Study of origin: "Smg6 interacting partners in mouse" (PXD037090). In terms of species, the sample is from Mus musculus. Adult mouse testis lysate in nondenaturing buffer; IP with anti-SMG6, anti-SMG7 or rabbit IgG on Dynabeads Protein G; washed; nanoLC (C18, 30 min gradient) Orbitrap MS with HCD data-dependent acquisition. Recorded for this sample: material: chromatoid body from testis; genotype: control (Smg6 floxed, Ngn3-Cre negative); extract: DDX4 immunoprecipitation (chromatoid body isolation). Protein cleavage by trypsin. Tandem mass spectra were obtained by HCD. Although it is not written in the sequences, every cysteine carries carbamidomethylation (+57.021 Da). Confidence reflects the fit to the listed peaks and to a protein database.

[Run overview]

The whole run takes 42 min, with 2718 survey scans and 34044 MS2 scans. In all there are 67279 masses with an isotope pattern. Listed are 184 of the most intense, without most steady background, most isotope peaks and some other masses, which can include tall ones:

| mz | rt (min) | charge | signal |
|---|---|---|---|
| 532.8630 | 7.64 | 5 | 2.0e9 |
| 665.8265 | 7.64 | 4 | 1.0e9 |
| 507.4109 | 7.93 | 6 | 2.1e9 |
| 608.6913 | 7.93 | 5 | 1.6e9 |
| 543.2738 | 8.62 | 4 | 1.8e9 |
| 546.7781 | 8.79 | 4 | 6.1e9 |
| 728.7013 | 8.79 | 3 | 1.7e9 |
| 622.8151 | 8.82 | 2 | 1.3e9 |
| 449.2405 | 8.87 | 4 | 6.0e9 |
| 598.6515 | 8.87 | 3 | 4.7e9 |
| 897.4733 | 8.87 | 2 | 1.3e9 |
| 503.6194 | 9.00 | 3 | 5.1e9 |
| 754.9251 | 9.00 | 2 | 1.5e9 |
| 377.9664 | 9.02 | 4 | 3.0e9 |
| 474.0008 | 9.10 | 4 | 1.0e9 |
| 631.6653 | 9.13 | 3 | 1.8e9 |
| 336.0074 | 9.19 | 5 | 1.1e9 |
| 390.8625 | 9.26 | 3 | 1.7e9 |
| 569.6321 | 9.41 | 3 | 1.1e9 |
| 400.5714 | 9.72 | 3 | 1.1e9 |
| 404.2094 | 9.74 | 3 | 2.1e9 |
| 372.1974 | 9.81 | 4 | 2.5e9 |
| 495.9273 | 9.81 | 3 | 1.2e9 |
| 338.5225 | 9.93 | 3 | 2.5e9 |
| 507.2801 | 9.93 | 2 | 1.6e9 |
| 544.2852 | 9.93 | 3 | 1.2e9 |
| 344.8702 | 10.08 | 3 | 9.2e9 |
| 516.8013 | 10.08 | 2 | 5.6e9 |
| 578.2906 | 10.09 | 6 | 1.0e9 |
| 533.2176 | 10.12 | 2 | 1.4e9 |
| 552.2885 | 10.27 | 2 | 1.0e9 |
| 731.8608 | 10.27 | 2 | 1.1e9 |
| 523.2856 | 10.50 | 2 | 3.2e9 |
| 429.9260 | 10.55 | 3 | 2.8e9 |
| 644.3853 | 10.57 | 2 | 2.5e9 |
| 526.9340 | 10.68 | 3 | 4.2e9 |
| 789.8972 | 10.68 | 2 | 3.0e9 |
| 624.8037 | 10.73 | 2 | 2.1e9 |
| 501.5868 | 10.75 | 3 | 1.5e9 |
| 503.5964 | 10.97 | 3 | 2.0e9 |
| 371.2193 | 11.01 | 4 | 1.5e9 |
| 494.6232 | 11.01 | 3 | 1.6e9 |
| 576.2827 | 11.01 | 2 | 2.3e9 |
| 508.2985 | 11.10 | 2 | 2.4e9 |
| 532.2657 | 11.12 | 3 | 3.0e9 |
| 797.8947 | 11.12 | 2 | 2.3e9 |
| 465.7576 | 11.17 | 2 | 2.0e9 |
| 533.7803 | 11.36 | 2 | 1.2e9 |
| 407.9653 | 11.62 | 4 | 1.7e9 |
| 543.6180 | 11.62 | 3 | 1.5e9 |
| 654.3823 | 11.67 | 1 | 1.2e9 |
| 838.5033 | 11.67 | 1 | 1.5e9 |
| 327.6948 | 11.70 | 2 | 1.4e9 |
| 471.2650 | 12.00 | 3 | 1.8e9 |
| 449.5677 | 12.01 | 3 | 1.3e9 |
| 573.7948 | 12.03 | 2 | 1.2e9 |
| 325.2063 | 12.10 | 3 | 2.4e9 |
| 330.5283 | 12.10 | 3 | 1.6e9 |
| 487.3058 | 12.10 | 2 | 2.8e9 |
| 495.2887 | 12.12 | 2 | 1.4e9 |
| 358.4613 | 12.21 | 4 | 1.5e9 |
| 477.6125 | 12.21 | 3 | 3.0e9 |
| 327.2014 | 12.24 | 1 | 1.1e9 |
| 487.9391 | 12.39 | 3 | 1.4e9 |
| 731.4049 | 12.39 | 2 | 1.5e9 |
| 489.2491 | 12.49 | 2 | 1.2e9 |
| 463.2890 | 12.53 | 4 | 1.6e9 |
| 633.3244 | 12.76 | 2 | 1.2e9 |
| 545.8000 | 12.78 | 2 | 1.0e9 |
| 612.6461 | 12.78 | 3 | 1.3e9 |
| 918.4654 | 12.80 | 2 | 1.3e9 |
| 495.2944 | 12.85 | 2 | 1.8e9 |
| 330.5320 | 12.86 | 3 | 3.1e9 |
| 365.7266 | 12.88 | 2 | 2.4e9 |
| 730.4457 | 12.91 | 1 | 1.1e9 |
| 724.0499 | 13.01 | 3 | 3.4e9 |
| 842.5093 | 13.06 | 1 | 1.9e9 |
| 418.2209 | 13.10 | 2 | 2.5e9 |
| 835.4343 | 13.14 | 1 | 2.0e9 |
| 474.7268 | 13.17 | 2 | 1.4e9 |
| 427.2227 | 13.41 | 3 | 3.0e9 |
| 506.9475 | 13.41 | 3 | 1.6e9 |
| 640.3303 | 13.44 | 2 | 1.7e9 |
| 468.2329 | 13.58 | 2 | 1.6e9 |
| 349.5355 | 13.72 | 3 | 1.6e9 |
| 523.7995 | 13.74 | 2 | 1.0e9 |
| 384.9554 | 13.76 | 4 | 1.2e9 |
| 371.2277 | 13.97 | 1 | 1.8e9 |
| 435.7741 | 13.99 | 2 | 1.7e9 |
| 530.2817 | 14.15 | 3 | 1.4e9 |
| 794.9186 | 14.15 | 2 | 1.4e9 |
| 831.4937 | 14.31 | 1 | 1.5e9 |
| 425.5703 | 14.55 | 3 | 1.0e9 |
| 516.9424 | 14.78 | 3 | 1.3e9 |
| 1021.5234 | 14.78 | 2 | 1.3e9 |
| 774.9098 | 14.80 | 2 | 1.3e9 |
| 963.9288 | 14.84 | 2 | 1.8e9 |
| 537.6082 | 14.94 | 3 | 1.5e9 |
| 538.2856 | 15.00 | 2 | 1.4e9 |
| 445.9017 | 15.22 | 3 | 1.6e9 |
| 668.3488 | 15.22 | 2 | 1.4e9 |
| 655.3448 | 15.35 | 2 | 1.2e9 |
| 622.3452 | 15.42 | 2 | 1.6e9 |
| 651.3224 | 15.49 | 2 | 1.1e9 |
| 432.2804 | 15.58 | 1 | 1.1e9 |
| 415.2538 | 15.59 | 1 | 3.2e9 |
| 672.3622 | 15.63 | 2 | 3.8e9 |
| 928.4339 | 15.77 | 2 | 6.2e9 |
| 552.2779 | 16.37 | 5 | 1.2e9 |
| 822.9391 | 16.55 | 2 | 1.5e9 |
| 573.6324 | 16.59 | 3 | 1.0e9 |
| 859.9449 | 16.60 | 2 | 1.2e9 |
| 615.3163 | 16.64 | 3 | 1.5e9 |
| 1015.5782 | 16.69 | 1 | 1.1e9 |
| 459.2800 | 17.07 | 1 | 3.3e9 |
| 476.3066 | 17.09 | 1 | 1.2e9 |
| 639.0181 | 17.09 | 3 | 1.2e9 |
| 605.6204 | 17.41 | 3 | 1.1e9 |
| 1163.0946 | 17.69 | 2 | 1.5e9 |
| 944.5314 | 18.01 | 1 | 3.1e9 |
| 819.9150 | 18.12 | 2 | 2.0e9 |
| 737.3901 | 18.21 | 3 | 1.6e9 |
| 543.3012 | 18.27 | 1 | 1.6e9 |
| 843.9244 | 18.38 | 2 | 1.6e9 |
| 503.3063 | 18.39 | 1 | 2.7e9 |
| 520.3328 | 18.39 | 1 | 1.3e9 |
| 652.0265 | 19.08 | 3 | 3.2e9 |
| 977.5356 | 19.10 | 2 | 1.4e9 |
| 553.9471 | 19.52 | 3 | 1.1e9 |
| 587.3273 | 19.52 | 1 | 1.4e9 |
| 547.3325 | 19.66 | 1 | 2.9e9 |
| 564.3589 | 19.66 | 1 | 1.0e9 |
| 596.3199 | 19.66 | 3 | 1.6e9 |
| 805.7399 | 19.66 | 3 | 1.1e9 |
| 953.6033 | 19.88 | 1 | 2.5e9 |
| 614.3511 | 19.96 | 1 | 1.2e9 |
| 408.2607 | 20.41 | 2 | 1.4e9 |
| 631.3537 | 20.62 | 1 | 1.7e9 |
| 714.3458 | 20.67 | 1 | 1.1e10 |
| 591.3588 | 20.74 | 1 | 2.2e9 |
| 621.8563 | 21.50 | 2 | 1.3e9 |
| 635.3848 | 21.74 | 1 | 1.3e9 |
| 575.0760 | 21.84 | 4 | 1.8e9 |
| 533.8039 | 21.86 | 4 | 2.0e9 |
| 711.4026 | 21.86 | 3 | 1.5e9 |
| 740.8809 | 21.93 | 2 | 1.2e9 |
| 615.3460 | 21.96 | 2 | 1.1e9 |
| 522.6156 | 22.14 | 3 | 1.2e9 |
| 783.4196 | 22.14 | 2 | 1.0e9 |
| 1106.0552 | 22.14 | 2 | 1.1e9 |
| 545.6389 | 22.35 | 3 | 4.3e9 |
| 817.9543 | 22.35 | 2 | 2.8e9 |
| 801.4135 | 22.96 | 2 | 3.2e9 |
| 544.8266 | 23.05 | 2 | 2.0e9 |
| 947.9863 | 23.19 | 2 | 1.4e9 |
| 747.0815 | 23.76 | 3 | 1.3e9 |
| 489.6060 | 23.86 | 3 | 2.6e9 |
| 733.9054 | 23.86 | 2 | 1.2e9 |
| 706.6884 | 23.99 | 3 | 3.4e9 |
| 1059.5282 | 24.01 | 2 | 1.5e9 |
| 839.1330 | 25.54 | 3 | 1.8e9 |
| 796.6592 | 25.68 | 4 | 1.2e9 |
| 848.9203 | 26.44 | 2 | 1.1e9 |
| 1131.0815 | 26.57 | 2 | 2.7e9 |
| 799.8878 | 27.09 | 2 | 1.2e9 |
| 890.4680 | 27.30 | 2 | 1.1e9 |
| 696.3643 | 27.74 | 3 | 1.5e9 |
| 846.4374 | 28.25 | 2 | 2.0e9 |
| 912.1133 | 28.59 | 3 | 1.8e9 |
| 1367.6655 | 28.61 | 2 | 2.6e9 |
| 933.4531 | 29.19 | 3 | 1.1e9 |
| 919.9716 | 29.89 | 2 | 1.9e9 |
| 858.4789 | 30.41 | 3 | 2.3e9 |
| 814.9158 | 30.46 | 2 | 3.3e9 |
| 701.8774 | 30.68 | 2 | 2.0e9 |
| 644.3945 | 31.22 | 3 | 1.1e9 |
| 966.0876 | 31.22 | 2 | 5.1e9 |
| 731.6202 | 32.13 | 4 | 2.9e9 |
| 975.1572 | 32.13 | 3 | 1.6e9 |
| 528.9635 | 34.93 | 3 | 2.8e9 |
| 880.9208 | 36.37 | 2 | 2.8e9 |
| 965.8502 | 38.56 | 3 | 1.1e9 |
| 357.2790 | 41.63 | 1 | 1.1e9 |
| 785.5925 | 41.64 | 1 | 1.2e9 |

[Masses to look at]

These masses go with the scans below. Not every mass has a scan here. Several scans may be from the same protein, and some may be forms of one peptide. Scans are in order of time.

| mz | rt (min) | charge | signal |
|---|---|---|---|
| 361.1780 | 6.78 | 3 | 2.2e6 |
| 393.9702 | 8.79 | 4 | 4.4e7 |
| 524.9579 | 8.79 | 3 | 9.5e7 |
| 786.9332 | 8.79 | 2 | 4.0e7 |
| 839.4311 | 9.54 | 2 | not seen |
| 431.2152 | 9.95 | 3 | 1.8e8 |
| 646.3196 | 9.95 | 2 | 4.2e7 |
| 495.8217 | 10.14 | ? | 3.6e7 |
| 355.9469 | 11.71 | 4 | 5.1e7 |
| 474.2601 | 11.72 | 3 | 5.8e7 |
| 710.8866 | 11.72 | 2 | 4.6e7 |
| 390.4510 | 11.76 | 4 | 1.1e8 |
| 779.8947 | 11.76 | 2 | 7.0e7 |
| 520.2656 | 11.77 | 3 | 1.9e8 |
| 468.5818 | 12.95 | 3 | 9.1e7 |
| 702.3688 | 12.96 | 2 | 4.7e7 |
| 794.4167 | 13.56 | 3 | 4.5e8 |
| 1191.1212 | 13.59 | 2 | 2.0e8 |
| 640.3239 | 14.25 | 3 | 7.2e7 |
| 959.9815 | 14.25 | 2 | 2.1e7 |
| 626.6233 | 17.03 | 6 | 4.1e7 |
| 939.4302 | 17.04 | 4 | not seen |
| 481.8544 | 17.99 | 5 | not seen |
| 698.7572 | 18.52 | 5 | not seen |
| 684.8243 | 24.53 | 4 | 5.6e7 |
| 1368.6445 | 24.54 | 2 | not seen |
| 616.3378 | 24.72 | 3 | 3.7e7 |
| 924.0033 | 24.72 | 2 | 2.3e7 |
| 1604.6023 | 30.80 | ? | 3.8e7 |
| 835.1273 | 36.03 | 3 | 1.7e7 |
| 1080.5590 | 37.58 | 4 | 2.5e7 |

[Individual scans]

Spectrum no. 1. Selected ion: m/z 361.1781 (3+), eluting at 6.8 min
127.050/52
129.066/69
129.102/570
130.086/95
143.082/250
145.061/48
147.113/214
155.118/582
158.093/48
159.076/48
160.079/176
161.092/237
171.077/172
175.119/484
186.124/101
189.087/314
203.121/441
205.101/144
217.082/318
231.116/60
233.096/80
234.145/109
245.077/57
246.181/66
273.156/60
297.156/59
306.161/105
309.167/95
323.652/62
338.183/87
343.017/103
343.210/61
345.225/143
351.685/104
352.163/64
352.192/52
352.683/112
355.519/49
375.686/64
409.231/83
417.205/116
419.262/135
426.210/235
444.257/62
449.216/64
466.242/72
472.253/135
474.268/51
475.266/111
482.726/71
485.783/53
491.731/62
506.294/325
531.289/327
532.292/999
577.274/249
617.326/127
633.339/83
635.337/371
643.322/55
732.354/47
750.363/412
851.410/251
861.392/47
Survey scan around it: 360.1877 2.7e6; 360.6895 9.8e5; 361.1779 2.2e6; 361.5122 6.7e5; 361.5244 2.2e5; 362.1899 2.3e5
Match: VMTDESGKSK (prob. 0.99)
Source protein: Polyadenylate-binding protein 1 (Pabpc1, P29341)
Peaks accounted for: 147.113: y1+; 234.145: y2+; 419.262: y4+; 506.294: y5+; 635.337: y6+; 750.363: y7+; 375.686: y7++; 851.410: y8+; 426.210: y8++; 491.731: y9++; 231.116: b2+; 129.102: y1-H2O+; 130.086: y1-NH3+; 617.326: y6-H2O+; 309.167: y6-H2O++; 732.354: y7-H2O+; 417.205: y8-H2O++; 482.726: y9-H2O++; 203.121: a2+; 273.156: internal SGK

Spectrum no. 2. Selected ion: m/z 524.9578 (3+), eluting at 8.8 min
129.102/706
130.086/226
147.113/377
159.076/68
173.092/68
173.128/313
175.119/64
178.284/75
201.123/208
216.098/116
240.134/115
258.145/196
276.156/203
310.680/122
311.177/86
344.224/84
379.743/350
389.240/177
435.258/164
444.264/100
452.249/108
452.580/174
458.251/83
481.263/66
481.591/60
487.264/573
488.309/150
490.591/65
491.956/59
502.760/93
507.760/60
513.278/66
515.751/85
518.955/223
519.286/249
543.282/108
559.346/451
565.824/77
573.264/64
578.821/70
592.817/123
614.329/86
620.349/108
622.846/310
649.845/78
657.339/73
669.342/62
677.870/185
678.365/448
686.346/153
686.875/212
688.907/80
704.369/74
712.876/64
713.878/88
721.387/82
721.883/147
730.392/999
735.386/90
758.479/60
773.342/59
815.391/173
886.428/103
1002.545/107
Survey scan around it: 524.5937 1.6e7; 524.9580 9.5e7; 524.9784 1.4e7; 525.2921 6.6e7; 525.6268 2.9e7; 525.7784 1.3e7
Match: LSQNKDEAKAVIEK (prob. 0.99)
Source protein: Poly [ADP-ribose] polymerase (Parp1, Q921K2)
Peaks accounted for: 147.113: y1+; 276.156: y2+; 389.240: y3+; 488.309: y4+; 559.346: y5+; 344.224: y6++; 758.479: y7+; 379.743: y7++; 444.264: y8++; 1002.545: y9+; 565.824: y10++; 622.846: y11++; 686.875: y12++; 458.251: y12+++; 730.392: y13++; 487.264: y13+++; 201.123: b2+; 686.346: b6+; 815.391: b7+; 886.428: b8+; 507.760: b9++; 543.282: b10++; 592.817: b11++; 713.878: b13++; 129.102: y1-H2O+; 130.086: y1-NH3+; 258.145: y2-H2O+; 435.258: y8-H2O++; 614.329: y11-NH3++; 677.870: y12-H2O++; 678.365: y12-NH3++; 721.387: y13-H2O++; 721.883: y13-NH3++; 173.128: a2+; 518.955: p-H2O+++; 519.286: p-NH3+++; 216.098: internal SQ

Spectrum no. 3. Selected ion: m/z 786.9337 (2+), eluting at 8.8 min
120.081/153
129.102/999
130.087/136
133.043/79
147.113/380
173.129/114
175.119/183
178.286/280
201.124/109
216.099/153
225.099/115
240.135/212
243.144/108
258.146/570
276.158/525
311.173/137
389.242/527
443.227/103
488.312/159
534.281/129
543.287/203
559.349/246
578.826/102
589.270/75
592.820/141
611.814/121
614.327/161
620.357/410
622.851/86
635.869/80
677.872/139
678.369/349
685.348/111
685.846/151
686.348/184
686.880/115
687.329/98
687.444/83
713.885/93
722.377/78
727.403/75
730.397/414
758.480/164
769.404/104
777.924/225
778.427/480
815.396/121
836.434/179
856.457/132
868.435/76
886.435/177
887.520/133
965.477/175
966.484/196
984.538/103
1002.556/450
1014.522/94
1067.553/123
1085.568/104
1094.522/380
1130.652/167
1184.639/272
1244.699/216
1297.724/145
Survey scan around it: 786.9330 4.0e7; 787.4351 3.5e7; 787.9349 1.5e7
The same neutral mass as scan 2, at another charge and at about the same time. Recurring here: that scan's y3+, y4+, y5+, y7+, y9+, y11++, y12++ and y13++.
Match: LSQNKDEAKAVIEK (prob. 0.99)
Source protein: Poly [ADP-ribose] polymerase (Parp1, Q921K2)
Peaks accounted for: 147.113: y1+; 276.158: y2+; 389.242: y3+; 488.312: y4+; 559.349: y5+; 687.444: y6+; 758.480: y7+; 887.520: y8+; 1002.556: y9+; 1130.652: y10+; 1244.699: y11+; 622.851: y11++; 686.880: y12++; 730.397: y13++; 201.124: b2+; 443.227: b4+; 686.348: b6+; 815.396: b7+; 886.435: b8+; 1014.522: b9+; 1085.568: b10+; 543.287: b10++; 1184.639: b11+; 592.820: b11++; 1297.724: b12+; 713.885: b13++; 129.102: y1-H2O+; 130.087: y1-NH3+; 258.146: y2-H2O+; 984.538: y9-H2O+; 677.872: y12-H2O++; 678.369: y12-NH3++; 311.173: b3-H2O+; 1067.553: b10-H2O+; 534.281: b10-H2O++; 173.129: a2+; 778.427: p-NH3++; 216.099: internal SQ
Probably mixed in: SDFKEESEPGYKR, 2+, precursor 786.37. Ions: 175.119: y1+; 620.357: y5+; 836.434: y7+; 965.477: y8+; 1094.522: y9+

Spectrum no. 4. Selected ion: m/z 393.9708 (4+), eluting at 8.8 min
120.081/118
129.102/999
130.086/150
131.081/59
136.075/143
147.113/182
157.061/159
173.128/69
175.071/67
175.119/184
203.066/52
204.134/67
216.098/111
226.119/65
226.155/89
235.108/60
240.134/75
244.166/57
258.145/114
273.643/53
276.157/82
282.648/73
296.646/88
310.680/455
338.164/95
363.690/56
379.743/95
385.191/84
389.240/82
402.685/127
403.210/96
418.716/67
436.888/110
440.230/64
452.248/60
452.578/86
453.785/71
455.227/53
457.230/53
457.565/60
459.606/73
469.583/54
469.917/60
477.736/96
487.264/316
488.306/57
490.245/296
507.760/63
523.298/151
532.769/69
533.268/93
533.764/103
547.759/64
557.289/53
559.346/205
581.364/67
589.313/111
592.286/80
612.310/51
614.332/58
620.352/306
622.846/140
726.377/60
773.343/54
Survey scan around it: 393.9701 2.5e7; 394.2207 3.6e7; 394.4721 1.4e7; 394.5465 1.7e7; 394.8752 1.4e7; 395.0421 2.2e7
The same neutral mass as scan 3, in a different charge state and at about the same time. The peaks in common include scan 3's y1+, y2+, y3+, y4+, y5+ and y11++.
Match: LSQNKDEAKAVIEK (prob. 0.99)
Source protein: Poly [ADP-ribose] polymerase (Parp1, Q921K2)
Peaks accounted for: 147.113: y1+; 276.157: y2+; 389.240: y3+; 488.306: y4+; 559.346: y5+; 379.743: y7++; 622.846: y11++; 487.264: y13+++; 507.760: b9++; 129.102: y1-H2O+; 130.086: y1-NH3+; 258.145: y2-H2O+; 614.332: y11-NH3++; 173.128: a2+

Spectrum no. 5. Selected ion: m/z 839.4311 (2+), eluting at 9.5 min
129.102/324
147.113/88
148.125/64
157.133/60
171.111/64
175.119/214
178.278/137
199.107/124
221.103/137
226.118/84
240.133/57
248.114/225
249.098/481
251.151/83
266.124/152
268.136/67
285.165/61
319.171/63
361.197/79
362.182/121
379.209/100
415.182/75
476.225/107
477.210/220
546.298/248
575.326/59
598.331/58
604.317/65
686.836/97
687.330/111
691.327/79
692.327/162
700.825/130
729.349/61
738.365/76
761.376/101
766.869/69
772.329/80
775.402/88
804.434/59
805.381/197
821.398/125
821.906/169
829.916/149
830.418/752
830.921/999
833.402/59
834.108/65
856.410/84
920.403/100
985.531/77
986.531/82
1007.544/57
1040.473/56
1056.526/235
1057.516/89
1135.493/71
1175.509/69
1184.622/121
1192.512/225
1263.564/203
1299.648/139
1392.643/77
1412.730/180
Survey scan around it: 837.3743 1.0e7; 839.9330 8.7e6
Match: QHLDKSLEENSHLK (prob. 0.99)
Source protein: Centrosomal protein of 72 kDa (Cep72, Q9D3R3)
Peaks accounted for: 147.113: y1+; 598.331: y5+; 856.410: y7+; 1056.526: y9+; 1184.622: y10+; 1299.648: y11+; 1412.730: y12+; 775.402: y13++; 266.124: b2+; 379.209: b3+; 129.102: y1-H2O+; 248.114: b2-H2O+; 249.098: b2-NH3+; 361.197: b3-H2O+; 362.182: b3-NH3+; 476.225: b4-H2O+; 477.210: b4-NH3+; 604.317: b5-H2O+; 692.327: b6-NH3+; 804.434: b7-H2O+; 700.825: b12-H2O++; 830.418: p-H2O++; 830.921: p-NH3++; 251.151: internal HL

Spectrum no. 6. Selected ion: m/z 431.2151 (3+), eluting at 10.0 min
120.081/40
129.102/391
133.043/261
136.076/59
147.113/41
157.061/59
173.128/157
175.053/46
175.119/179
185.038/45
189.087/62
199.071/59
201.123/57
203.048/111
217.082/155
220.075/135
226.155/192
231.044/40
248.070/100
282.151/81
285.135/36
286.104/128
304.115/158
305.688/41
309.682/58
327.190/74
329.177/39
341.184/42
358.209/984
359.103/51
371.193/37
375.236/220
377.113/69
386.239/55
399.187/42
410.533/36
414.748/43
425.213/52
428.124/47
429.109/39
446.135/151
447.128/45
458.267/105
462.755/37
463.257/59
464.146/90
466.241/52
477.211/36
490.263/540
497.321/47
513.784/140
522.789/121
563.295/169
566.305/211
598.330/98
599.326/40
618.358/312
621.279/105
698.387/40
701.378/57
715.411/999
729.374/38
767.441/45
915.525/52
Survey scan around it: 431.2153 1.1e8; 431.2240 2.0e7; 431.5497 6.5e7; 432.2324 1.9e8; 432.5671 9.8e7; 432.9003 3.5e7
Match: CSESIPKDSLR (prob. 0.99)
Source protein: Poly [ADP-ribose] polymerase (Parp1, Q921K2)
Peaks accounted for: 175.119: y1+; 375.236: y3+; 490.263: y4+; 618.358: y5+; 309.682: y5++; 715.411: y6+; 358.209: y6++; 414.748: y7++; 915.525: y8+; 458.267: y8++; 522.789: y9++; 566.305: y10++; 248.070: b2+; 377.113: b3+; 464.146: b4+; 698.387: y6-NH3+; 513.784: y9-H2O++; 359.103: b3-H2O+; 446.135: b4-H2O+; 133.043: a1+; 220.075: a2+; 425.213: p-H2O+++; 173.128: internal SI-CO; 189.087: internal SE-CO; 199.071: internal SE-H2O; 201.123: internal SI; 217.082: internal SE; 226.155: internal PK; 286.104: internal SES-H2O; 304.115: internal SES; 341.184: internal PKD

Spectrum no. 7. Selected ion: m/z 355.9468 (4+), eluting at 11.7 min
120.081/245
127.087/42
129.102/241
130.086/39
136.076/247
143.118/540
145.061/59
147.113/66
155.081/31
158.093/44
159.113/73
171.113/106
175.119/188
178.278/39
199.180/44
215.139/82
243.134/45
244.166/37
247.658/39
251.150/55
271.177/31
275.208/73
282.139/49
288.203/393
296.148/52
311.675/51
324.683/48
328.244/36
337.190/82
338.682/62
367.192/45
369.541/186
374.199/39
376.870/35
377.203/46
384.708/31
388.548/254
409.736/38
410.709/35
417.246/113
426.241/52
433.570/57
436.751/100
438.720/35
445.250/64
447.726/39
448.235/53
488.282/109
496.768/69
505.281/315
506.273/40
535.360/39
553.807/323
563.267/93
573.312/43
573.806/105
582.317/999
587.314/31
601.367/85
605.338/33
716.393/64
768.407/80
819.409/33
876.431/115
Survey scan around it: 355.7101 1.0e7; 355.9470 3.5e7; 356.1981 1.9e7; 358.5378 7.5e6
Match: SGLGPHRDLAELR (prob. 0.99)
Source protein: Centrosomal protein of 72 kDa (Cep72, Q9D3R3)
Peaks accounted for: 175.119: y1+; 288.203: y2+; 417.246: y3+; 488.282: y4+; 601.367: y5+; 716.393: y6+; 436.751: y7++; 505.281: y8++; 337.190: y8+++; 553.807: y9++; 369.541: y9+++; 582.317: y10++; 388.548: y10+++; 426.241: y11+++; 445.250: y12+++; 145.061: b2+; 410.709: b8++; 158.093: y1-NH3+; 271.177: y2-NH3+; 496.768: y8-NH3++; 573.312: y10-H2O++; 573.806: y10-NH3++; 127.087: internal GP-CO; 143.118: internal GL-CO; 155.081: internal GP; 171.113: internal GL; 215.139: internal EL-CO; 243.134: internal EL

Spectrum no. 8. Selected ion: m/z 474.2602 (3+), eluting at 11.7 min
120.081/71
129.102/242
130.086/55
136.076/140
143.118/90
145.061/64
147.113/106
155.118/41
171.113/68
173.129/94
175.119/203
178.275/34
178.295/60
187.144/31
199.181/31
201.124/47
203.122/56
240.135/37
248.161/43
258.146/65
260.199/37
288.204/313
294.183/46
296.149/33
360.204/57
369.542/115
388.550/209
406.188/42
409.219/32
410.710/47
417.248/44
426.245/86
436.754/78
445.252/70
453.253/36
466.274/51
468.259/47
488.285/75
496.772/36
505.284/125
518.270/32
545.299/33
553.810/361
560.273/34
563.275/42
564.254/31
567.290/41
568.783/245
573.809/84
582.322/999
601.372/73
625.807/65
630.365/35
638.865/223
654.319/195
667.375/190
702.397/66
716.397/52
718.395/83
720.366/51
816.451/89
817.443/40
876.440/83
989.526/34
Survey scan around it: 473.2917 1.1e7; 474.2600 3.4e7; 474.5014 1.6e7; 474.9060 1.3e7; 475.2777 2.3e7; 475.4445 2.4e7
Same neutral mass as scan 7, in a different charge state and at about the same time. The peaks in common include that scan's y6+, y7++, y8++, y9++, y10++, y10+++, y11+++ and y12+++.
Match: SGLGPHRDLAELR (prob. 0.99)
Source protein: Centrosomal protein of 72 kDa (Cep72, Q9D3R3)
Peaks accounted for: 175.119: y1+; 288.204: y2+; 417.248: y3+; 488.285: y4+; 601.372: y5+; 716.397: y6+; 436.754: y7++; 505.284: y8++; 553.810: y9++; 582.322: y10++; 388.550: y10+++; 638.865: y11++; 426.245: y11+++; 667.375: y12++; 445.252: y12+++; 145.061: b2+; 258.146: b3+; 410.710: b8++; 567.290: b11++; 496.772: y8-NH3++; 545.299: y9-NH3++; 573.809: y10-NH3++; 240.135: b3-H2O+; 468.259: p-H2O+++; 143.118: internal GL-CO; 171.113: internal GL

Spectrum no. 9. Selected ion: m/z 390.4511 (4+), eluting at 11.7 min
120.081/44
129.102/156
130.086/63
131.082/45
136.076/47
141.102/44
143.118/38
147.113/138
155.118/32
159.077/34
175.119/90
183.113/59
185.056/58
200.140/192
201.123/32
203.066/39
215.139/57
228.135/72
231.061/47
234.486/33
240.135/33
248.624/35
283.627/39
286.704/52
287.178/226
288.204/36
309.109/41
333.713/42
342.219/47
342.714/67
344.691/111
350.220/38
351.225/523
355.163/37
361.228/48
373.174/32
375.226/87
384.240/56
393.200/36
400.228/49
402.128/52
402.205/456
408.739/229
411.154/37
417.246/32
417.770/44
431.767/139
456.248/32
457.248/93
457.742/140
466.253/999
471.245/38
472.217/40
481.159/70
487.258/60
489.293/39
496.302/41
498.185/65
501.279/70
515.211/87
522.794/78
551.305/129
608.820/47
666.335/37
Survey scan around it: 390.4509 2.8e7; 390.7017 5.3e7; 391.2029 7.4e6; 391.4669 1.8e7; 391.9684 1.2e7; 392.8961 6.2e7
Match: NLDDGIDDERLRK (prob. 0.99)
Source protein: Polyadenylate-binding protein 1 (Pabpc1, P29341)
Peaks accounted for: 147.113: y1+; 286.704: y4++; 351.225: y5++; 234.486: y5+++; 408.739: y6++; 466.253: y7++; 522.794: y8++; 551.305: y9++; 608.820: y10++; 666.335: y11++; 228.135: b2+; 515.211: b5+; 129.102: y1-H2O+; 130.086: y1-NH3+; 342.219: y5-H2O++; 342.714: y5-NH3++; 400.228: y6-NH3++; 457.248: y7-H2O++; 457.742: y7-NH3++; 498.185: b5-NH3+; 200.140: a2+; 203.066: internal DD-CO; 231.061: internal DD

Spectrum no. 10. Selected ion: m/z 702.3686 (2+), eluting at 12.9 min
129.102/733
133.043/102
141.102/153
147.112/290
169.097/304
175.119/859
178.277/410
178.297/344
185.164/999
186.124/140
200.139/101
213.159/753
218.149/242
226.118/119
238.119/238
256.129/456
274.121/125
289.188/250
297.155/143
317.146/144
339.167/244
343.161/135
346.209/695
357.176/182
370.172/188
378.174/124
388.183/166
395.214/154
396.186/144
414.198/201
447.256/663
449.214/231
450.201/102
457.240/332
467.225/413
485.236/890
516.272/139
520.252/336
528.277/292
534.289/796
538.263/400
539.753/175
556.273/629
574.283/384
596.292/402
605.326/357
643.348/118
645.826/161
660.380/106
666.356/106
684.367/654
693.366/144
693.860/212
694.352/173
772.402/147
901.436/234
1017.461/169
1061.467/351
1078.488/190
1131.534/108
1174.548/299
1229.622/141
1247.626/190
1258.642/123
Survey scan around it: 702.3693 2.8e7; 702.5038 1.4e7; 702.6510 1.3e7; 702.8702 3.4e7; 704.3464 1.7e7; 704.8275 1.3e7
Match: LVLCEETVRER (prob. 0.99)
Source protein: Centrosomal protein of 72 kDa (Cep72, Q9D3R3)
Peaks accounted for: 175.119: y1+; 660.380: y5+; 395.214: y6++; 1078.488: y8+; 539.753: y8++; 596.292: y9++; 645.826: y10++; 213.159: b2+; 1229.622: b10+; 643.348: y5-NH3+; 901.436: y7-NH3+; 1061.467: y8-NH3+; 1174.548: y9-NH3+; 185.164: a2+; 693.366: p-H2O++; 693.860: p-NH3++; 133.043: immonium C(cam)

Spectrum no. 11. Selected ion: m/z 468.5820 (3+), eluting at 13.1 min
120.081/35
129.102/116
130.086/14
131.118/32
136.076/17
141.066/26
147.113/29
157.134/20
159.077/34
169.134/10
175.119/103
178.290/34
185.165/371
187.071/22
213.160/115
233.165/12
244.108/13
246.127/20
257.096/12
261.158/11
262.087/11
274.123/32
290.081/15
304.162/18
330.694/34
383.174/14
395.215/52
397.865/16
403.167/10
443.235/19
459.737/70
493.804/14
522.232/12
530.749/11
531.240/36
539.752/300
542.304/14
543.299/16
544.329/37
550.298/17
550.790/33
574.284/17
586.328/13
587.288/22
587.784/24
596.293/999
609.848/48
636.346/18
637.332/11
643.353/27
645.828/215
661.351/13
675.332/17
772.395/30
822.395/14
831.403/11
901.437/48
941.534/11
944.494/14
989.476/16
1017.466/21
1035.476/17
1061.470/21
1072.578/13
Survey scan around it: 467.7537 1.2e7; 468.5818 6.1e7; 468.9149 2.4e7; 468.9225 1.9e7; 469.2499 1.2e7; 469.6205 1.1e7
Same neutral mass as scan 10, in a different charge state and at about the same time. Shared peaks include that scan's b2+, y1+, y6++, y8++, y9++ and y10++.
Match: LVLCEETVRER (prob. 0.99)
Source protein: Centrosomal protein of 72 kDa (Cep72, Q9D3R3)
Peaks accounted for: 175.119: y1+; 304.162: y2+; 330.694: y5++; 395.215: y6++; 459.737: y7++; 539.752: y8++; 596.293: y9++; 397.865: y9+++; 645.828: y10++; 213.160: b2+; 550.790: b9++; 443.235: y3-NH3+; 542.304: y4-NH3+; 643.353: y5-NH3+; 772.395: y6-NH3+; 901.437: y7-NH3+; 1061.470: y8-NH3+; 530.749: y8-H2O++; 531.240: y8-NH3++; 587.288: y9-H2O++; 587.784: y9-NH3++; 185.165: a2+; 246.127: internal LC-CO; 262.087: internal CE-CO; 274.123: internal LC; 290.081: internal CE; 403.167: internal LCE

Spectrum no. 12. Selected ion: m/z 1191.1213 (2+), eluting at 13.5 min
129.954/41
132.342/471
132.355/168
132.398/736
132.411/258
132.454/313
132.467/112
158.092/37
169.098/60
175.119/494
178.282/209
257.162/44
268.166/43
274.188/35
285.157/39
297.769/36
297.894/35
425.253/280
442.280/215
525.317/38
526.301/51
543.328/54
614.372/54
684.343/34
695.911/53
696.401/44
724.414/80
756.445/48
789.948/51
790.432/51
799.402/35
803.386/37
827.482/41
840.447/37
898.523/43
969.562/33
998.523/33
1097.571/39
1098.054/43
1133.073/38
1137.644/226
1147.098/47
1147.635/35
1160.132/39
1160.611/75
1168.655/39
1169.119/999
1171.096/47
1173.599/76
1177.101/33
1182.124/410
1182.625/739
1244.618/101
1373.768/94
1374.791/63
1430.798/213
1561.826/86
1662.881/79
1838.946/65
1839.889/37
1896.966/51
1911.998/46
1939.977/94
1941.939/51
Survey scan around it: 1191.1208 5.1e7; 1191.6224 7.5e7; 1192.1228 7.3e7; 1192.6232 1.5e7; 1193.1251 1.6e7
Match: VANTSTQTMGPRPAAAAAAATPAVR (prob. 0.99)
Source protein: Polyadenylate-binding protein 1 (Pabpc1, P29341)
Peaks accounted for: 175.119: y1+; 274.188: y2+; 442.280: y4+; 543.328: y5+; 614.372: y6+; 756.445: y8+; 827.482: y9+; 898.523: y10+; 969.562: y11+; 1137.644: y13+; 695.911: y15++; 724.414: y16++; 789.948: y17++; 840.447: y18++; 998.523: y21++; 285.157: b3+; 803.386: b8+; 1244.618: b12+; 1838.946: b20+; 1939.977: b21+; 158.092: y1-NH3+; 425.253: y4-NH3+; 525.317: y5-H2O+; 526.301: y5-NH3+; 1373.768: y15-NH3+; 1430.798: y16-NH3+; 1561.826: y17-NH3+; 1662.881: y18-NH3+; 1097.571: y23-NH3++; 1133.073: y24-NH3++; 684.343: b7-H2O+; 257.162: a3+; 1182.124: p-H2O++; 1182.625: p-NH3++; 169.098: internal PA; 268.166: internal PAV

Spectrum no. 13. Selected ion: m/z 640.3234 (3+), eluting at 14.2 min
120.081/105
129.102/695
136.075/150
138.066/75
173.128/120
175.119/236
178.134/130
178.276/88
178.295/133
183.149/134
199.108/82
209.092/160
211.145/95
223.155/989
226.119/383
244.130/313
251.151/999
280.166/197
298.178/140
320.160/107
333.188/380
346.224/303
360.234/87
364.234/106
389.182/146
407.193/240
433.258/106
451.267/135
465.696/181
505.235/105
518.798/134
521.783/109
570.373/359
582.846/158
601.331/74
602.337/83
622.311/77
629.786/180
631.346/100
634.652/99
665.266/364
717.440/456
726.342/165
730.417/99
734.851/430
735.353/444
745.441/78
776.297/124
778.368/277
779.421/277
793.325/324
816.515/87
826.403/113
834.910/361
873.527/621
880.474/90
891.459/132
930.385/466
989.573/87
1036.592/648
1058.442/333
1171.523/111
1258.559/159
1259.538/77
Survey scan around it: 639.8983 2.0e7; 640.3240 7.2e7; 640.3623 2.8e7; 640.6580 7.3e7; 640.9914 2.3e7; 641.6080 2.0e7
Match: HLLSPLSIQHQCGDSAR (prob. 0.99)
Source protein: Centrosomal protein of 72 kDa (Cep72, Q9D3R3)
Peaks accounted for: 175.119: y1+; 333.188: y3+; 505.235: y5+; 665.266: y6+; 793.325: y7+; 930.385: y8+; 465.696: y8++; 1058.442: y9+; 1171.523: y10+; 1258.559: y11+; 629.786: y11++; 734.851: y13++; 778.368: y14++; 834.910: y15++; 891.459: y16++; 251.151: b2+; 364.234: b3+; 451.267: b4+; 989.573: b9+; 776.297: y7-NH3+; 726.342: y13-NH3++; 826.403: y15-NH3++; 346.224: b3-H2O+; 433.258: b4-H2O+; 223.155: a2+; 634.652: p-NH3+++; 183.149: internal PL-CO; 211.145: internal PL; 280.166: internal LSP-H2O; 298.178: internal LSP; 735.353: y13++ isotope

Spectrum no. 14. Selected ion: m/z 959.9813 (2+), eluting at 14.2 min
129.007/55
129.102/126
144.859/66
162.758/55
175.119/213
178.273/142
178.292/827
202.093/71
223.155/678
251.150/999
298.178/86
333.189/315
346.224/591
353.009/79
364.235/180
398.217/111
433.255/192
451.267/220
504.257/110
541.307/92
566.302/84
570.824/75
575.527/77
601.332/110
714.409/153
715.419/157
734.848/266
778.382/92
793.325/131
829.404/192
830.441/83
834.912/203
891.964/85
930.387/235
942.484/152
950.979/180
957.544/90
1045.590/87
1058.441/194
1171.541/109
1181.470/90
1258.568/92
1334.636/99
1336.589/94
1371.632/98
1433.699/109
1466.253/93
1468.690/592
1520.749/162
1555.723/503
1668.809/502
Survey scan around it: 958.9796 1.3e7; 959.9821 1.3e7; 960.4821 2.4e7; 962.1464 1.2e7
The same neutral mass as scan 13, at another charge and at about the same time. The peaks in common include scan 13's y7+, y8+, y9+, y10+, y11+, y13++, y14++ and y15++.
Match: HLLSPLSIQHQCGDSAR (prob. 0.99)
Source protein: Centrosomal protein of 72 kDa (Cep72, Q9D3R3)
Peaks accounted for: 175.119: y1+; 333.189: y3+; 793.325: y7+; 930.387: y8+; 1058.441: y9+; 1171.541: y10+; 1258.568: y11+; 1371.632: y12+; 1468.690: y13+; 734.848: y13++; 1555.723: y14+; 778.382: y14++; 1668.809: y15+; 834.912: y15++; 251.150: b2+; 364.235: b3+; 451.267: b4+; 346.224: b3-H2O+; 433.255: b4-H2O+; 223.155: a2+; 950.979: p-H2O++; 298.178: internal LSP

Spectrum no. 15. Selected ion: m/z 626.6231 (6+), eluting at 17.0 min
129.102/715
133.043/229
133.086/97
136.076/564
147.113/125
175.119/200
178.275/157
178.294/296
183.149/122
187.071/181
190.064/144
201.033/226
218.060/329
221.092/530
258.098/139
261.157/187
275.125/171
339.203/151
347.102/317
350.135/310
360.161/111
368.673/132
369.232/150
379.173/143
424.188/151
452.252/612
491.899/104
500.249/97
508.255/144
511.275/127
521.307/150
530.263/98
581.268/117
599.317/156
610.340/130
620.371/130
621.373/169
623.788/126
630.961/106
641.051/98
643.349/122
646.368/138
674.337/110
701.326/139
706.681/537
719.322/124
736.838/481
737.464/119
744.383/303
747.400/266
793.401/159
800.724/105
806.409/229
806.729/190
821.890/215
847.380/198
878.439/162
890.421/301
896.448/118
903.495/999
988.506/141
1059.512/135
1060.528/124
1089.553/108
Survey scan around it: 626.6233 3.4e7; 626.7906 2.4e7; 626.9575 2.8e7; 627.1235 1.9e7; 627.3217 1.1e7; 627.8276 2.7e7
Match: GCPGHSPQDQLCGELPLQHGLPEACHMHVQHAR via the M+1 peak (prob. 0.90)
Source protein: Centrosomal protein of 72 kDa (Cep72, Q9D3R3)
Peaks accounted for: 175.119: y1+; 511.275: y4+; 610.340: y5+; 747.400: y6+; 878.439: y7+; 508.255: y8++; 623.788: y10++; 736.838: y12++; 821.890: y14++; 890.421: y15++; 674.337: y17+++; 1059.512: y18++; 706.681: y18+++; 744.383: y19+++; 218.060: b2+; 190.064: a2+; 339.203: internal PLQ; 347.102: internal CGE; 379.173: internal PGHS; 646.368: internal PLQHGL; 133.043: immonium C(cam)

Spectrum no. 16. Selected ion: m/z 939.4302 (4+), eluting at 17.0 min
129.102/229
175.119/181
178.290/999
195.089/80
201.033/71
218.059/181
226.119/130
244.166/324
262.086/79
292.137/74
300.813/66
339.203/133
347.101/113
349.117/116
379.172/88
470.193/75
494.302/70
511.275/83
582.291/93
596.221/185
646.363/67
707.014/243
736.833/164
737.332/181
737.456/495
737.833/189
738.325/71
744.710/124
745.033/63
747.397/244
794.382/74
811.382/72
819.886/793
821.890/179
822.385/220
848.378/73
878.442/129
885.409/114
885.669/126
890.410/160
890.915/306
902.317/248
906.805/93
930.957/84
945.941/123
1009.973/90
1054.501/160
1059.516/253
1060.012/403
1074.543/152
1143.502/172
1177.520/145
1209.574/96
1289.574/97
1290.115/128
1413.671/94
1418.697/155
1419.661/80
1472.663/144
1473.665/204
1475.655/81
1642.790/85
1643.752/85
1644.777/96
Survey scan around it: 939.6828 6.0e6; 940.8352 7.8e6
Match: GCPGHSPQDQLCGELPLQHGLPEACHMHVQHAR via the M+1 peak (prob. 0.80); else GCPGHSPQDQLCGELPLQ[Deamidated]HGLPEACHMHVQHAR (prob. 0.05)
The extra dalton could be deamidation or an isotope peak.
Source protein: Centrosomal protein of 72 kDa (Cep72, Q9D3R3)
Peaks accounted for (first sequence): 175.119: y1+; 511.275: y4+; 747.397: y6+; 878.442: y7+; 1472.663: y12+; 736.833: y12++; 1642.790: y14+; 821.890: y14++; 890.410: y15++; 1059.516: y18++; 218.059: b2+; 596.221: b6+; 1177.520: b11+; 945.941: y16-NH3++; 339.203: internal PLQ; 347.101: internal CGE; 379.172: internal PGHS; 582.291: internal PQDQL; 646.363: internal PLQHGL; 737.332: y12++ isotope; 737.833: y12++ 2nd isotope; 822.385: y14++ isotope; 890.915: y15++ isotope; 1060.012: y18++ isotope; 1473.665: y12+ isotope

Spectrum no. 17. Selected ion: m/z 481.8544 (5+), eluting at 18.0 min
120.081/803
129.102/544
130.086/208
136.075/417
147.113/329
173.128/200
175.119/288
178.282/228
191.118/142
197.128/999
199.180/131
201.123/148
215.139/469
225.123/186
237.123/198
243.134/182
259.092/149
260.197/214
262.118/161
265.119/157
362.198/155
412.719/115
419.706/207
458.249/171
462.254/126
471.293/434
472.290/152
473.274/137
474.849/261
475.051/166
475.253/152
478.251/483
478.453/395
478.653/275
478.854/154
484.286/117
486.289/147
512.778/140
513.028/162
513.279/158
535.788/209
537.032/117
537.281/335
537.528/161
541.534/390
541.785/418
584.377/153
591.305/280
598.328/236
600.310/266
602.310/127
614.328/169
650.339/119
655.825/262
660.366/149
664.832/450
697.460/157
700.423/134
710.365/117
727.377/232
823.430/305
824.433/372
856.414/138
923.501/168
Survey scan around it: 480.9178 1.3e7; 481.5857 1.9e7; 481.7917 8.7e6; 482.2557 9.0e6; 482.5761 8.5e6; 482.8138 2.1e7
Against scan 5, this peptide measures about 727.39 Da heavier. Recurring here: that scan's y1+, y5+ and y7+.
Match: ELDTLRQHLDKSLEENSHLK (prob. 0.90)
Source protein: Centrosomal protein of 72 kDa (Cep72, Q9D3R3)
Peaks accounted for: 147.113: y1+; 260.197: y2+; 484.286: y4+; 598.328: y5+; 727.377: y6+; 856.414: y7+; 650.339: y11++; 243.134: b2+; 129.102: y1-H2O+; 130.086: y1-NH3+; 419.706: y7-H2O++; 225.123: b2-H2O+; 602.310: b10-H2O++; 710.365: b12-NH3++; 215.139: a2+; 478.251: p-H2O^5; 478.453: p-NH3^5; 478.653: p-NH3^5 isotope; 478.854: p-NH3^5 2nd isotope

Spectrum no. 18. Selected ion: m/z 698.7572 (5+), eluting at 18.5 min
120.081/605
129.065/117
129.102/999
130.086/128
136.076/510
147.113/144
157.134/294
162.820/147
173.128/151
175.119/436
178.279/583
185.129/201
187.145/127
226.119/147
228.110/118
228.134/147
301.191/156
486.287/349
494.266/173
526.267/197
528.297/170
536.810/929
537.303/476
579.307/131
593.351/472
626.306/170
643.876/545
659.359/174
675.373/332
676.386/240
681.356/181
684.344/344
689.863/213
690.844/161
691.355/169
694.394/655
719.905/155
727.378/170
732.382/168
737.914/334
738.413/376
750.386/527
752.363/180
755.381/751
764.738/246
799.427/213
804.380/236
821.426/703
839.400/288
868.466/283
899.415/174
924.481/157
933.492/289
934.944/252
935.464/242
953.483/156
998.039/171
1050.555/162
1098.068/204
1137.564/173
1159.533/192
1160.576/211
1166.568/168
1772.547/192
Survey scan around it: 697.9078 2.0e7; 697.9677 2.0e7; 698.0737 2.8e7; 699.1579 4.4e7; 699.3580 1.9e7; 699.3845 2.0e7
Match: ASQLHFAPEDSLNSKENFSTTLTVGRPHHLR (prob. 0.90)
Source protein: Centrosomal protein of 72 kDa (Cep72, Q9D3R3)
Peaks accounted for: 175.119: y1+; 486.287: y8++; 536.810: y9++; 593.351: y10++; 643.876: y11++; 694.394: y12++; 737.914: y13++; 868.466: y15++; 579.307: y15+++; 684.344: b6+; 755.381: b7+; 934.944: b17++; 528.297: y9-NH3++; 924.481: y16-NH3++; 804.380: b15-H2O++; 120.081: immonium F; 738.413: y13++ isotope

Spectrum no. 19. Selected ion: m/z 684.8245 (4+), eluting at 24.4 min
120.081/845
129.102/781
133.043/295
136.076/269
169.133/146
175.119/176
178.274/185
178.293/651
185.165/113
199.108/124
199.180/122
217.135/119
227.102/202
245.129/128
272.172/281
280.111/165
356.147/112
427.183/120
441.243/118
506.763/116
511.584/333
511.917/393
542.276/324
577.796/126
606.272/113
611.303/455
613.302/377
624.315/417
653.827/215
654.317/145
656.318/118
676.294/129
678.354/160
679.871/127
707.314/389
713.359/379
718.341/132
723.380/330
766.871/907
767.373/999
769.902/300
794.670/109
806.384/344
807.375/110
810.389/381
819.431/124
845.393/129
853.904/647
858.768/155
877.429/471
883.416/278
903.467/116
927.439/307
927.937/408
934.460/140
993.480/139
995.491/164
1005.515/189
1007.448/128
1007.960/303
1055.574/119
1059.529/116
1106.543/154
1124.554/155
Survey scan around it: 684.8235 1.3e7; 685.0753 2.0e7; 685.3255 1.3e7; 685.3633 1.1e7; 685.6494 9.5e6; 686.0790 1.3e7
Match: SKGFGFVCFSSPEEATKAVTEMNGR (prob. 0.99)
Source protein: Polyadenylate-binding protein 1 (Pabpc1, P29341) (or a close relative)
Peaks accounted for: 175.119: y1+; 606.272: y5+; 707.314: y6+; 806.384: y7+; 877.429: y8+; 1005.515: y9+; 653.827: y12++; 718.341: y13++; 766.871: y14++; 511.584: y14+++; 810.389: y15++; 853.904: y16++; 927.439: y17++; 1007.448: y18++; 624.315: b6+; 723.380: b7+; 883.416: b8+; 845.393: y16-NH3++; 199.108: b2-NH3+; 227.102: internal PE; 356.147: internal PEE; 427.183: internal PEEA; 120.081: immonium F; 133.043: immonium C(cam); 511.917: y14+++ isotope; 767.373: y14++ isotope; 927.937: y17++ isotope

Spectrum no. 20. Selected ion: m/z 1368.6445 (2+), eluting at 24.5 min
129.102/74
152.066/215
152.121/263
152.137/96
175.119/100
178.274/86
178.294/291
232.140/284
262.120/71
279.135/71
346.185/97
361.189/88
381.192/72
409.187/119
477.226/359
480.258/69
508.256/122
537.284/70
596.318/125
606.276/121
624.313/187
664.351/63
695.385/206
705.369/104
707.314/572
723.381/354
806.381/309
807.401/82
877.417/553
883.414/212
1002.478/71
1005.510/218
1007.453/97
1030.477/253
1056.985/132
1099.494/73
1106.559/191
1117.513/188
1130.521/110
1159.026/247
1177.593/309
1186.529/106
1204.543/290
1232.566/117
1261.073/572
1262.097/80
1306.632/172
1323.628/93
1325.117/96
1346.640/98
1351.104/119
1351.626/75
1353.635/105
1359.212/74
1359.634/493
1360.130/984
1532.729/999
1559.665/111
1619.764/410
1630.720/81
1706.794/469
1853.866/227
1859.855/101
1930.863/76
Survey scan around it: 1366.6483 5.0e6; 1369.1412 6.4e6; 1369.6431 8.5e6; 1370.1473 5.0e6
The same neutral mass as scan 19, in a different charge state and at about the same time. Recurring here: scan 19's b7+, b8+, y1+, y6+, y7+, y8+, y9+ and y18++.
Match: SKGFGFVCFSSPEEATKAVTEMNGR (prob. 0.99)
Source protein: Polyadenylate-binding protein 1 (Pabpc1, P29341) (or a close relative)
Peaks accounted for: 175.119: y1+; 232.140: y2+; 346.185: y3+; 477.226: y4+; 707.314: y6+; 806.381: y7+; 877.417: y8+; 1005.510: y9+; 1106.559: y10+; 1177.593: y11+; 1306.632: y12+; 1532.729: y14+; 1619.764: y15+; 1706.794: y16+; 1853.866: y17+; 1007.453: y18++; 1056.985: y19++; 1159.026: y21++; 1232.566: y22++; 1261.073: y23++; 1325.117: y24++; 624.313: b6+; 723.381: b7+; 883.414: b8+; 1030.477: b9+; 1117.513: b10+; 1204.543: b11+; 1559.665: b14+; 1630.720: b15+; 1859.855: b17+; 1130.521: b21++; 705.369: b7-H2O+; 1099.494: b10-H2O+; 1186.529: b11-H2O+; 596.318: a6+; 695.385: a7+; 1002.478: a9+; 1359.634: p-H2O++; 1360.130: p-NH3++; 262.120: internal GFG; 409.187: internal GFGF

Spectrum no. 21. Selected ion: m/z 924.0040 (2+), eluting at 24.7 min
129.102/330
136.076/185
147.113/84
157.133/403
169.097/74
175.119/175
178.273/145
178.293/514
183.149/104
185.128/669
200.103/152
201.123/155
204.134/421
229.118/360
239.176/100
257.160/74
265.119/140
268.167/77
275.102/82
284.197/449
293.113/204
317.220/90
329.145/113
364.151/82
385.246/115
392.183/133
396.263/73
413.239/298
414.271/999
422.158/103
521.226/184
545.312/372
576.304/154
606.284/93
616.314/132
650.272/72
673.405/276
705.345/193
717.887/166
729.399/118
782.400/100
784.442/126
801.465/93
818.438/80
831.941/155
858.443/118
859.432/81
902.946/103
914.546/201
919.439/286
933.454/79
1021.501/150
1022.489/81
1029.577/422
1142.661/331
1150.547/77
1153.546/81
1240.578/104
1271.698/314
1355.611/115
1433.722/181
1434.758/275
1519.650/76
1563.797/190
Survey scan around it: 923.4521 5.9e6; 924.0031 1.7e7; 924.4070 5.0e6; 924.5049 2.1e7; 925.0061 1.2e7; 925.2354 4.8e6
Match: ALVEYEIDLQKMPLGK (prob. 0.99)
Source protein: Poly [ADP-ribose] polymerase (Parp1, Q921K2)
Peaks accounted for: 147.113: y1+; 204.134: y2+; 317.220: y3+; 414.271: y4+; 545.312: y5+; 673.405: y6+; 801.465: y7+; 914.546: y8+; 1029.577: y9+; 1142.661: y10+; 1271.698: y11+; 1434.758: y12+; 717.887: y12++; 1563.797: y13+; 782.400: y13++; 831.941: y14++; 185.128: b2+; 284.197: b3+; 413.239: b4+; 576.304: b5+; 705.345: b6+; 818.438: b7+; 933.454: b8+; 1433.722: b12+; 129.102: y1-H2O+; 396.263: y4-H2O+; 784.442: y7-NH3+; 157.133: a2+; 385.246: a4+; 201.123: internal VE-CO; 229.118: internal VE; 257.160: internal QK; 265.119: internal EY-CO; 268.167: internal PLG; 275.102: internal EY-H2O; 293.113: internal EY; 392.183: internal VEY; 422.158: internal EYE; 521.226: internal VEYE; 136.076: immonium Y

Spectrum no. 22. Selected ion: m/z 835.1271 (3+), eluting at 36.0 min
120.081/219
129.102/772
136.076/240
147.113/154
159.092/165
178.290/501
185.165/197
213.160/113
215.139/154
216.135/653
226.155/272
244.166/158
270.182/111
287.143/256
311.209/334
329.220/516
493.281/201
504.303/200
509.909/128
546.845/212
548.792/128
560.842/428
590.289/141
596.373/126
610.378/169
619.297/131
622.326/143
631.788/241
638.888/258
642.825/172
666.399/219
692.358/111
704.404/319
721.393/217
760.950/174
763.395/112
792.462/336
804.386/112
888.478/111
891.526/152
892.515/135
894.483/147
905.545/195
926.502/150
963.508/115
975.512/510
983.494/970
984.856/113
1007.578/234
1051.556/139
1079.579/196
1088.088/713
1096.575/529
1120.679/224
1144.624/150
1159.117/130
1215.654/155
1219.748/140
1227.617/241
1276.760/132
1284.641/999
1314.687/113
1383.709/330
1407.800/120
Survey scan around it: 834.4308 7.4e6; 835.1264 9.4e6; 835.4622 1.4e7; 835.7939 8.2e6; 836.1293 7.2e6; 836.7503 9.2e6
Match: SKLPKPVQELVGMIFDVESMKK (prob. 0.99)
Source protein: Poly [ADP-ribose] polymerase (Parp1, Q921K2)
Peaks accounted for: 147.113: y1+; 493.281: y4+; 622.326: y5+; 721.393: y6+; 983.494: y8+; 1096.575: y9+; 548.792: y9++; 1227.617: y10+; 1284.641: y11+; 642.825: y11++; 1383.709: y12+; 692.358: y12++; 975.512: y17++; 1088.088: y19++; 1144.624: y20++; 216.135: b2+; 329.220: b3+; 504.303: b9++; 1120.679: b10+; 560.842: b10++; 1219.748: b11+; 610.378: b11++; 1276.760: b12+; 638.888: b12++; 1407.800: b13+; 704.404: b13++; 760.950: b14++; 129.102: y1-H2O+; 1079.579: y19-NH3++; 311.209: b3-H2O+; 185.165: internal LV-CO; 213.160: internal LV; 226.155: internal PK; 270.182: internal LVG; 120.081: immonium F

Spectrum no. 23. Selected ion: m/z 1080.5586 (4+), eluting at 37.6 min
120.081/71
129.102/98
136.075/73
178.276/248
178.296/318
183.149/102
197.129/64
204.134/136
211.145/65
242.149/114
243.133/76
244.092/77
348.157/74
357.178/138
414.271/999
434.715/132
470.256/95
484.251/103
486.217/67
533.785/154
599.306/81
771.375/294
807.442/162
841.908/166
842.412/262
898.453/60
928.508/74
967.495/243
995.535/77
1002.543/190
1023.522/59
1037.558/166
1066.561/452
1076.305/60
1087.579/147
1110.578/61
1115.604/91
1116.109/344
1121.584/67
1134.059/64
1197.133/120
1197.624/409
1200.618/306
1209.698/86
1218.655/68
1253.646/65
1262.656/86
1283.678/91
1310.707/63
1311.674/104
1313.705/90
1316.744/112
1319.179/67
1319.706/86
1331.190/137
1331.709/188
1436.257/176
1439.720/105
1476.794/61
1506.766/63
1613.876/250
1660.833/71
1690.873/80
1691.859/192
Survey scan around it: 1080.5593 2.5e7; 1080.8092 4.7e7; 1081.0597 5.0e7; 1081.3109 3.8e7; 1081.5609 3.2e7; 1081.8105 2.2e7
Match: SAIRDNNPVVMLENELMYGVAFELPAEAQSKDFLIPIGK (prob. 0.90)
Source protein: Pyruvate dehydrogenase E1 component subunit beta, mitochondrial (Pdhb, Q9D051)
Peaks accounted for: 204.134: y2+; 414.271: y4+; 1316.744: y12+; 1613.876: y15+; 807.442: y15++; 928.508: y17++; 1037.558: y19++; 1115.604: y21++; 1197.133: y22++; 1262.656: y23++; 1319.179: y24++; 771.375: b7+; 434.715: b8++; 967.495: b9+; 484.251: b9++; 1066.561: b10+; 533.785: b10++; 1197.624: b11+; 599.306: b11++; 1310.707: b12+; 1439.720: b13+; 841.908: b15++; 898.453: b16++; 129.102: y1-H2O+; 1253.646: y23-H2O++; 1076.305: p-NH3++++; 183.149: internal LP-CO; 197.129: internal PV; 211.145: internal LP; 243.133: internal LE; 244.092: internal EN; 357.178: internal LEN; 486.217: internal LENE; 120.081: immonium F; 136.075: immonium Y; 842.412: b15++ isotope

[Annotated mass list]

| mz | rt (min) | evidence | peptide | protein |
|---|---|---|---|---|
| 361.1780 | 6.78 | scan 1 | VMTDESGKSK | Pabpc1 |
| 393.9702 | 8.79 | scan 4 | LSQNKDEAKAVIEK | Parp1 |
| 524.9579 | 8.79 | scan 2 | LSQNKDEAKAVIEK | Parp1 |
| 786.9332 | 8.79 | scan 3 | LSQNKDEAKAVIEK | Parp1 |
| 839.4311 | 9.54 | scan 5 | QHLDKSLEENSHLK | Cep72 |
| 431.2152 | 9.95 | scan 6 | CSESIPKDSLR | Parp1 |
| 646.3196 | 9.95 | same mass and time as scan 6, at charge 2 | CSESIPKDSLR | Parp1 |
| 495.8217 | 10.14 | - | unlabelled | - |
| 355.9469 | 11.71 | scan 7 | SGLGPHRDLAELR | Cep72 |
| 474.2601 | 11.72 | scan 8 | SGLGPHRDLAELR | Cep72 |
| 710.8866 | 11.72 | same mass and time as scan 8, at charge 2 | SGLGPHRDLAELR | Cep72 |
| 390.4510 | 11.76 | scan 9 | NLDDGIDDERLRK | Pabpc1 |
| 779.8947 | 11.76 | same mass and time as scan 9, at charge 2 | NLDDGIDDERLRK | Pabpc1 |
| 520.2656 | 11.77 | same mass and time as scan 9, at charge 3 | NLDDGIDDERLRK | Pabpc1 |
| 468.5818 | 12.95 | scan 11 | LVLCEETVRER | Cep72 |
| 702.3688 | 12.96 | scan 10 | LVLCEETVRER | Cep72 |
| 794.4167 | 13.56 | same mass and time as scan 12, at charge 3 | VANTSTQTMGPRPAAAAAAATPAVR | Pabpc1 |
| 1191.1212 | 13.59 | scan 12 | VANTSTQTMGPRPAAAAAAATPAVR | Pabpc1 |
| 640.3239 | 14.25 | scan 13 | HLLSPLSIQHQCGDSAR | Cep72 |
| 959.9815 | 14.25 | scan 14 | HLLSPLSIQHQCGDSAR | Cep72 |
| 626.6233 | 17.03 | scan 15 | GCPGHSPQDQLCGELPLQHGLPEACHMHVQHAR via the M+1 peak | Cep72 |
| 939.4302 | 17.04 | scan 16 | GCPGHSPQDQLCGELPLQHGLPEACHMHVQHAR via the M+1 peak (uncertain) | Cep72 |
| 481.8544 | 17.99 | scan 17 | ELDTLRQHLDKSLEENSHLK | Cep72 |
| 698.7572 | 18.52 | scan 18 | ASQLHFAPEDSLNSKENFSTTLTVGRPHHLR | Cep72 |
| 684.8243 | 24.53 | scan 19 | SKGFGFVCFSSPEEATKAVTEMNGR | Pabpc1 (or a close relative) |
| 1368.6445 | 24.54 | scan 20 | SKGFGFVCFSSPEEATKAVTEMNGR | Pabpc1 (or a close relative) |
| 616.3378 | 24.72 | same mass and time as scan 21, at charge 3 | ALVEYEIDLQKMPLGK | Parp1 |
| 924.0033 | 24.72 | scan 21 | ALVEYEIDLQKMPLGK | Parp1 |
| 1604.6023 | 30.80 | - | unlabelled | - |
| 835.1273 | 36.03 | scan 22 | SKLPKPVQELVGMIFDVESMKK | Parp1 |
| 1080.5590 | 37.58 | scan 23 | SAIRDNNPVVMLENELMYGVAFELPAEAQSKDFLIPIGK | Pdhb |

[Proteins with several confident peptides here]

- Scans 1, 9, 12, 19 and 20: 4 peptides of Polyadenylate-binding protein 1 (Pabpc1, P29341). These scans cover residues 222-231, 300-312, 332-356 and 482-506 of its 636 residues. 1 of the peptides could also come from a close relative.
- Scans 2, 3, 4, 6, 21 and 22: 4 peptides of Poly [ADP-ribose] polymerase (Parp1, Q921K2). These scans cover residues 24-34, 402-415 and 663-700 of its 1014 residues.
- Scans 5, 7, 8, 10, 11, 13, 14, 15, 16, 17 and 18: 7 peptides of Centrosomal protein of 72 kDa (Cep72, Q9D3R3). These scans cover residues 7-30, 145-175, 233-249, 261-293 and 511-530 of its 646 residues.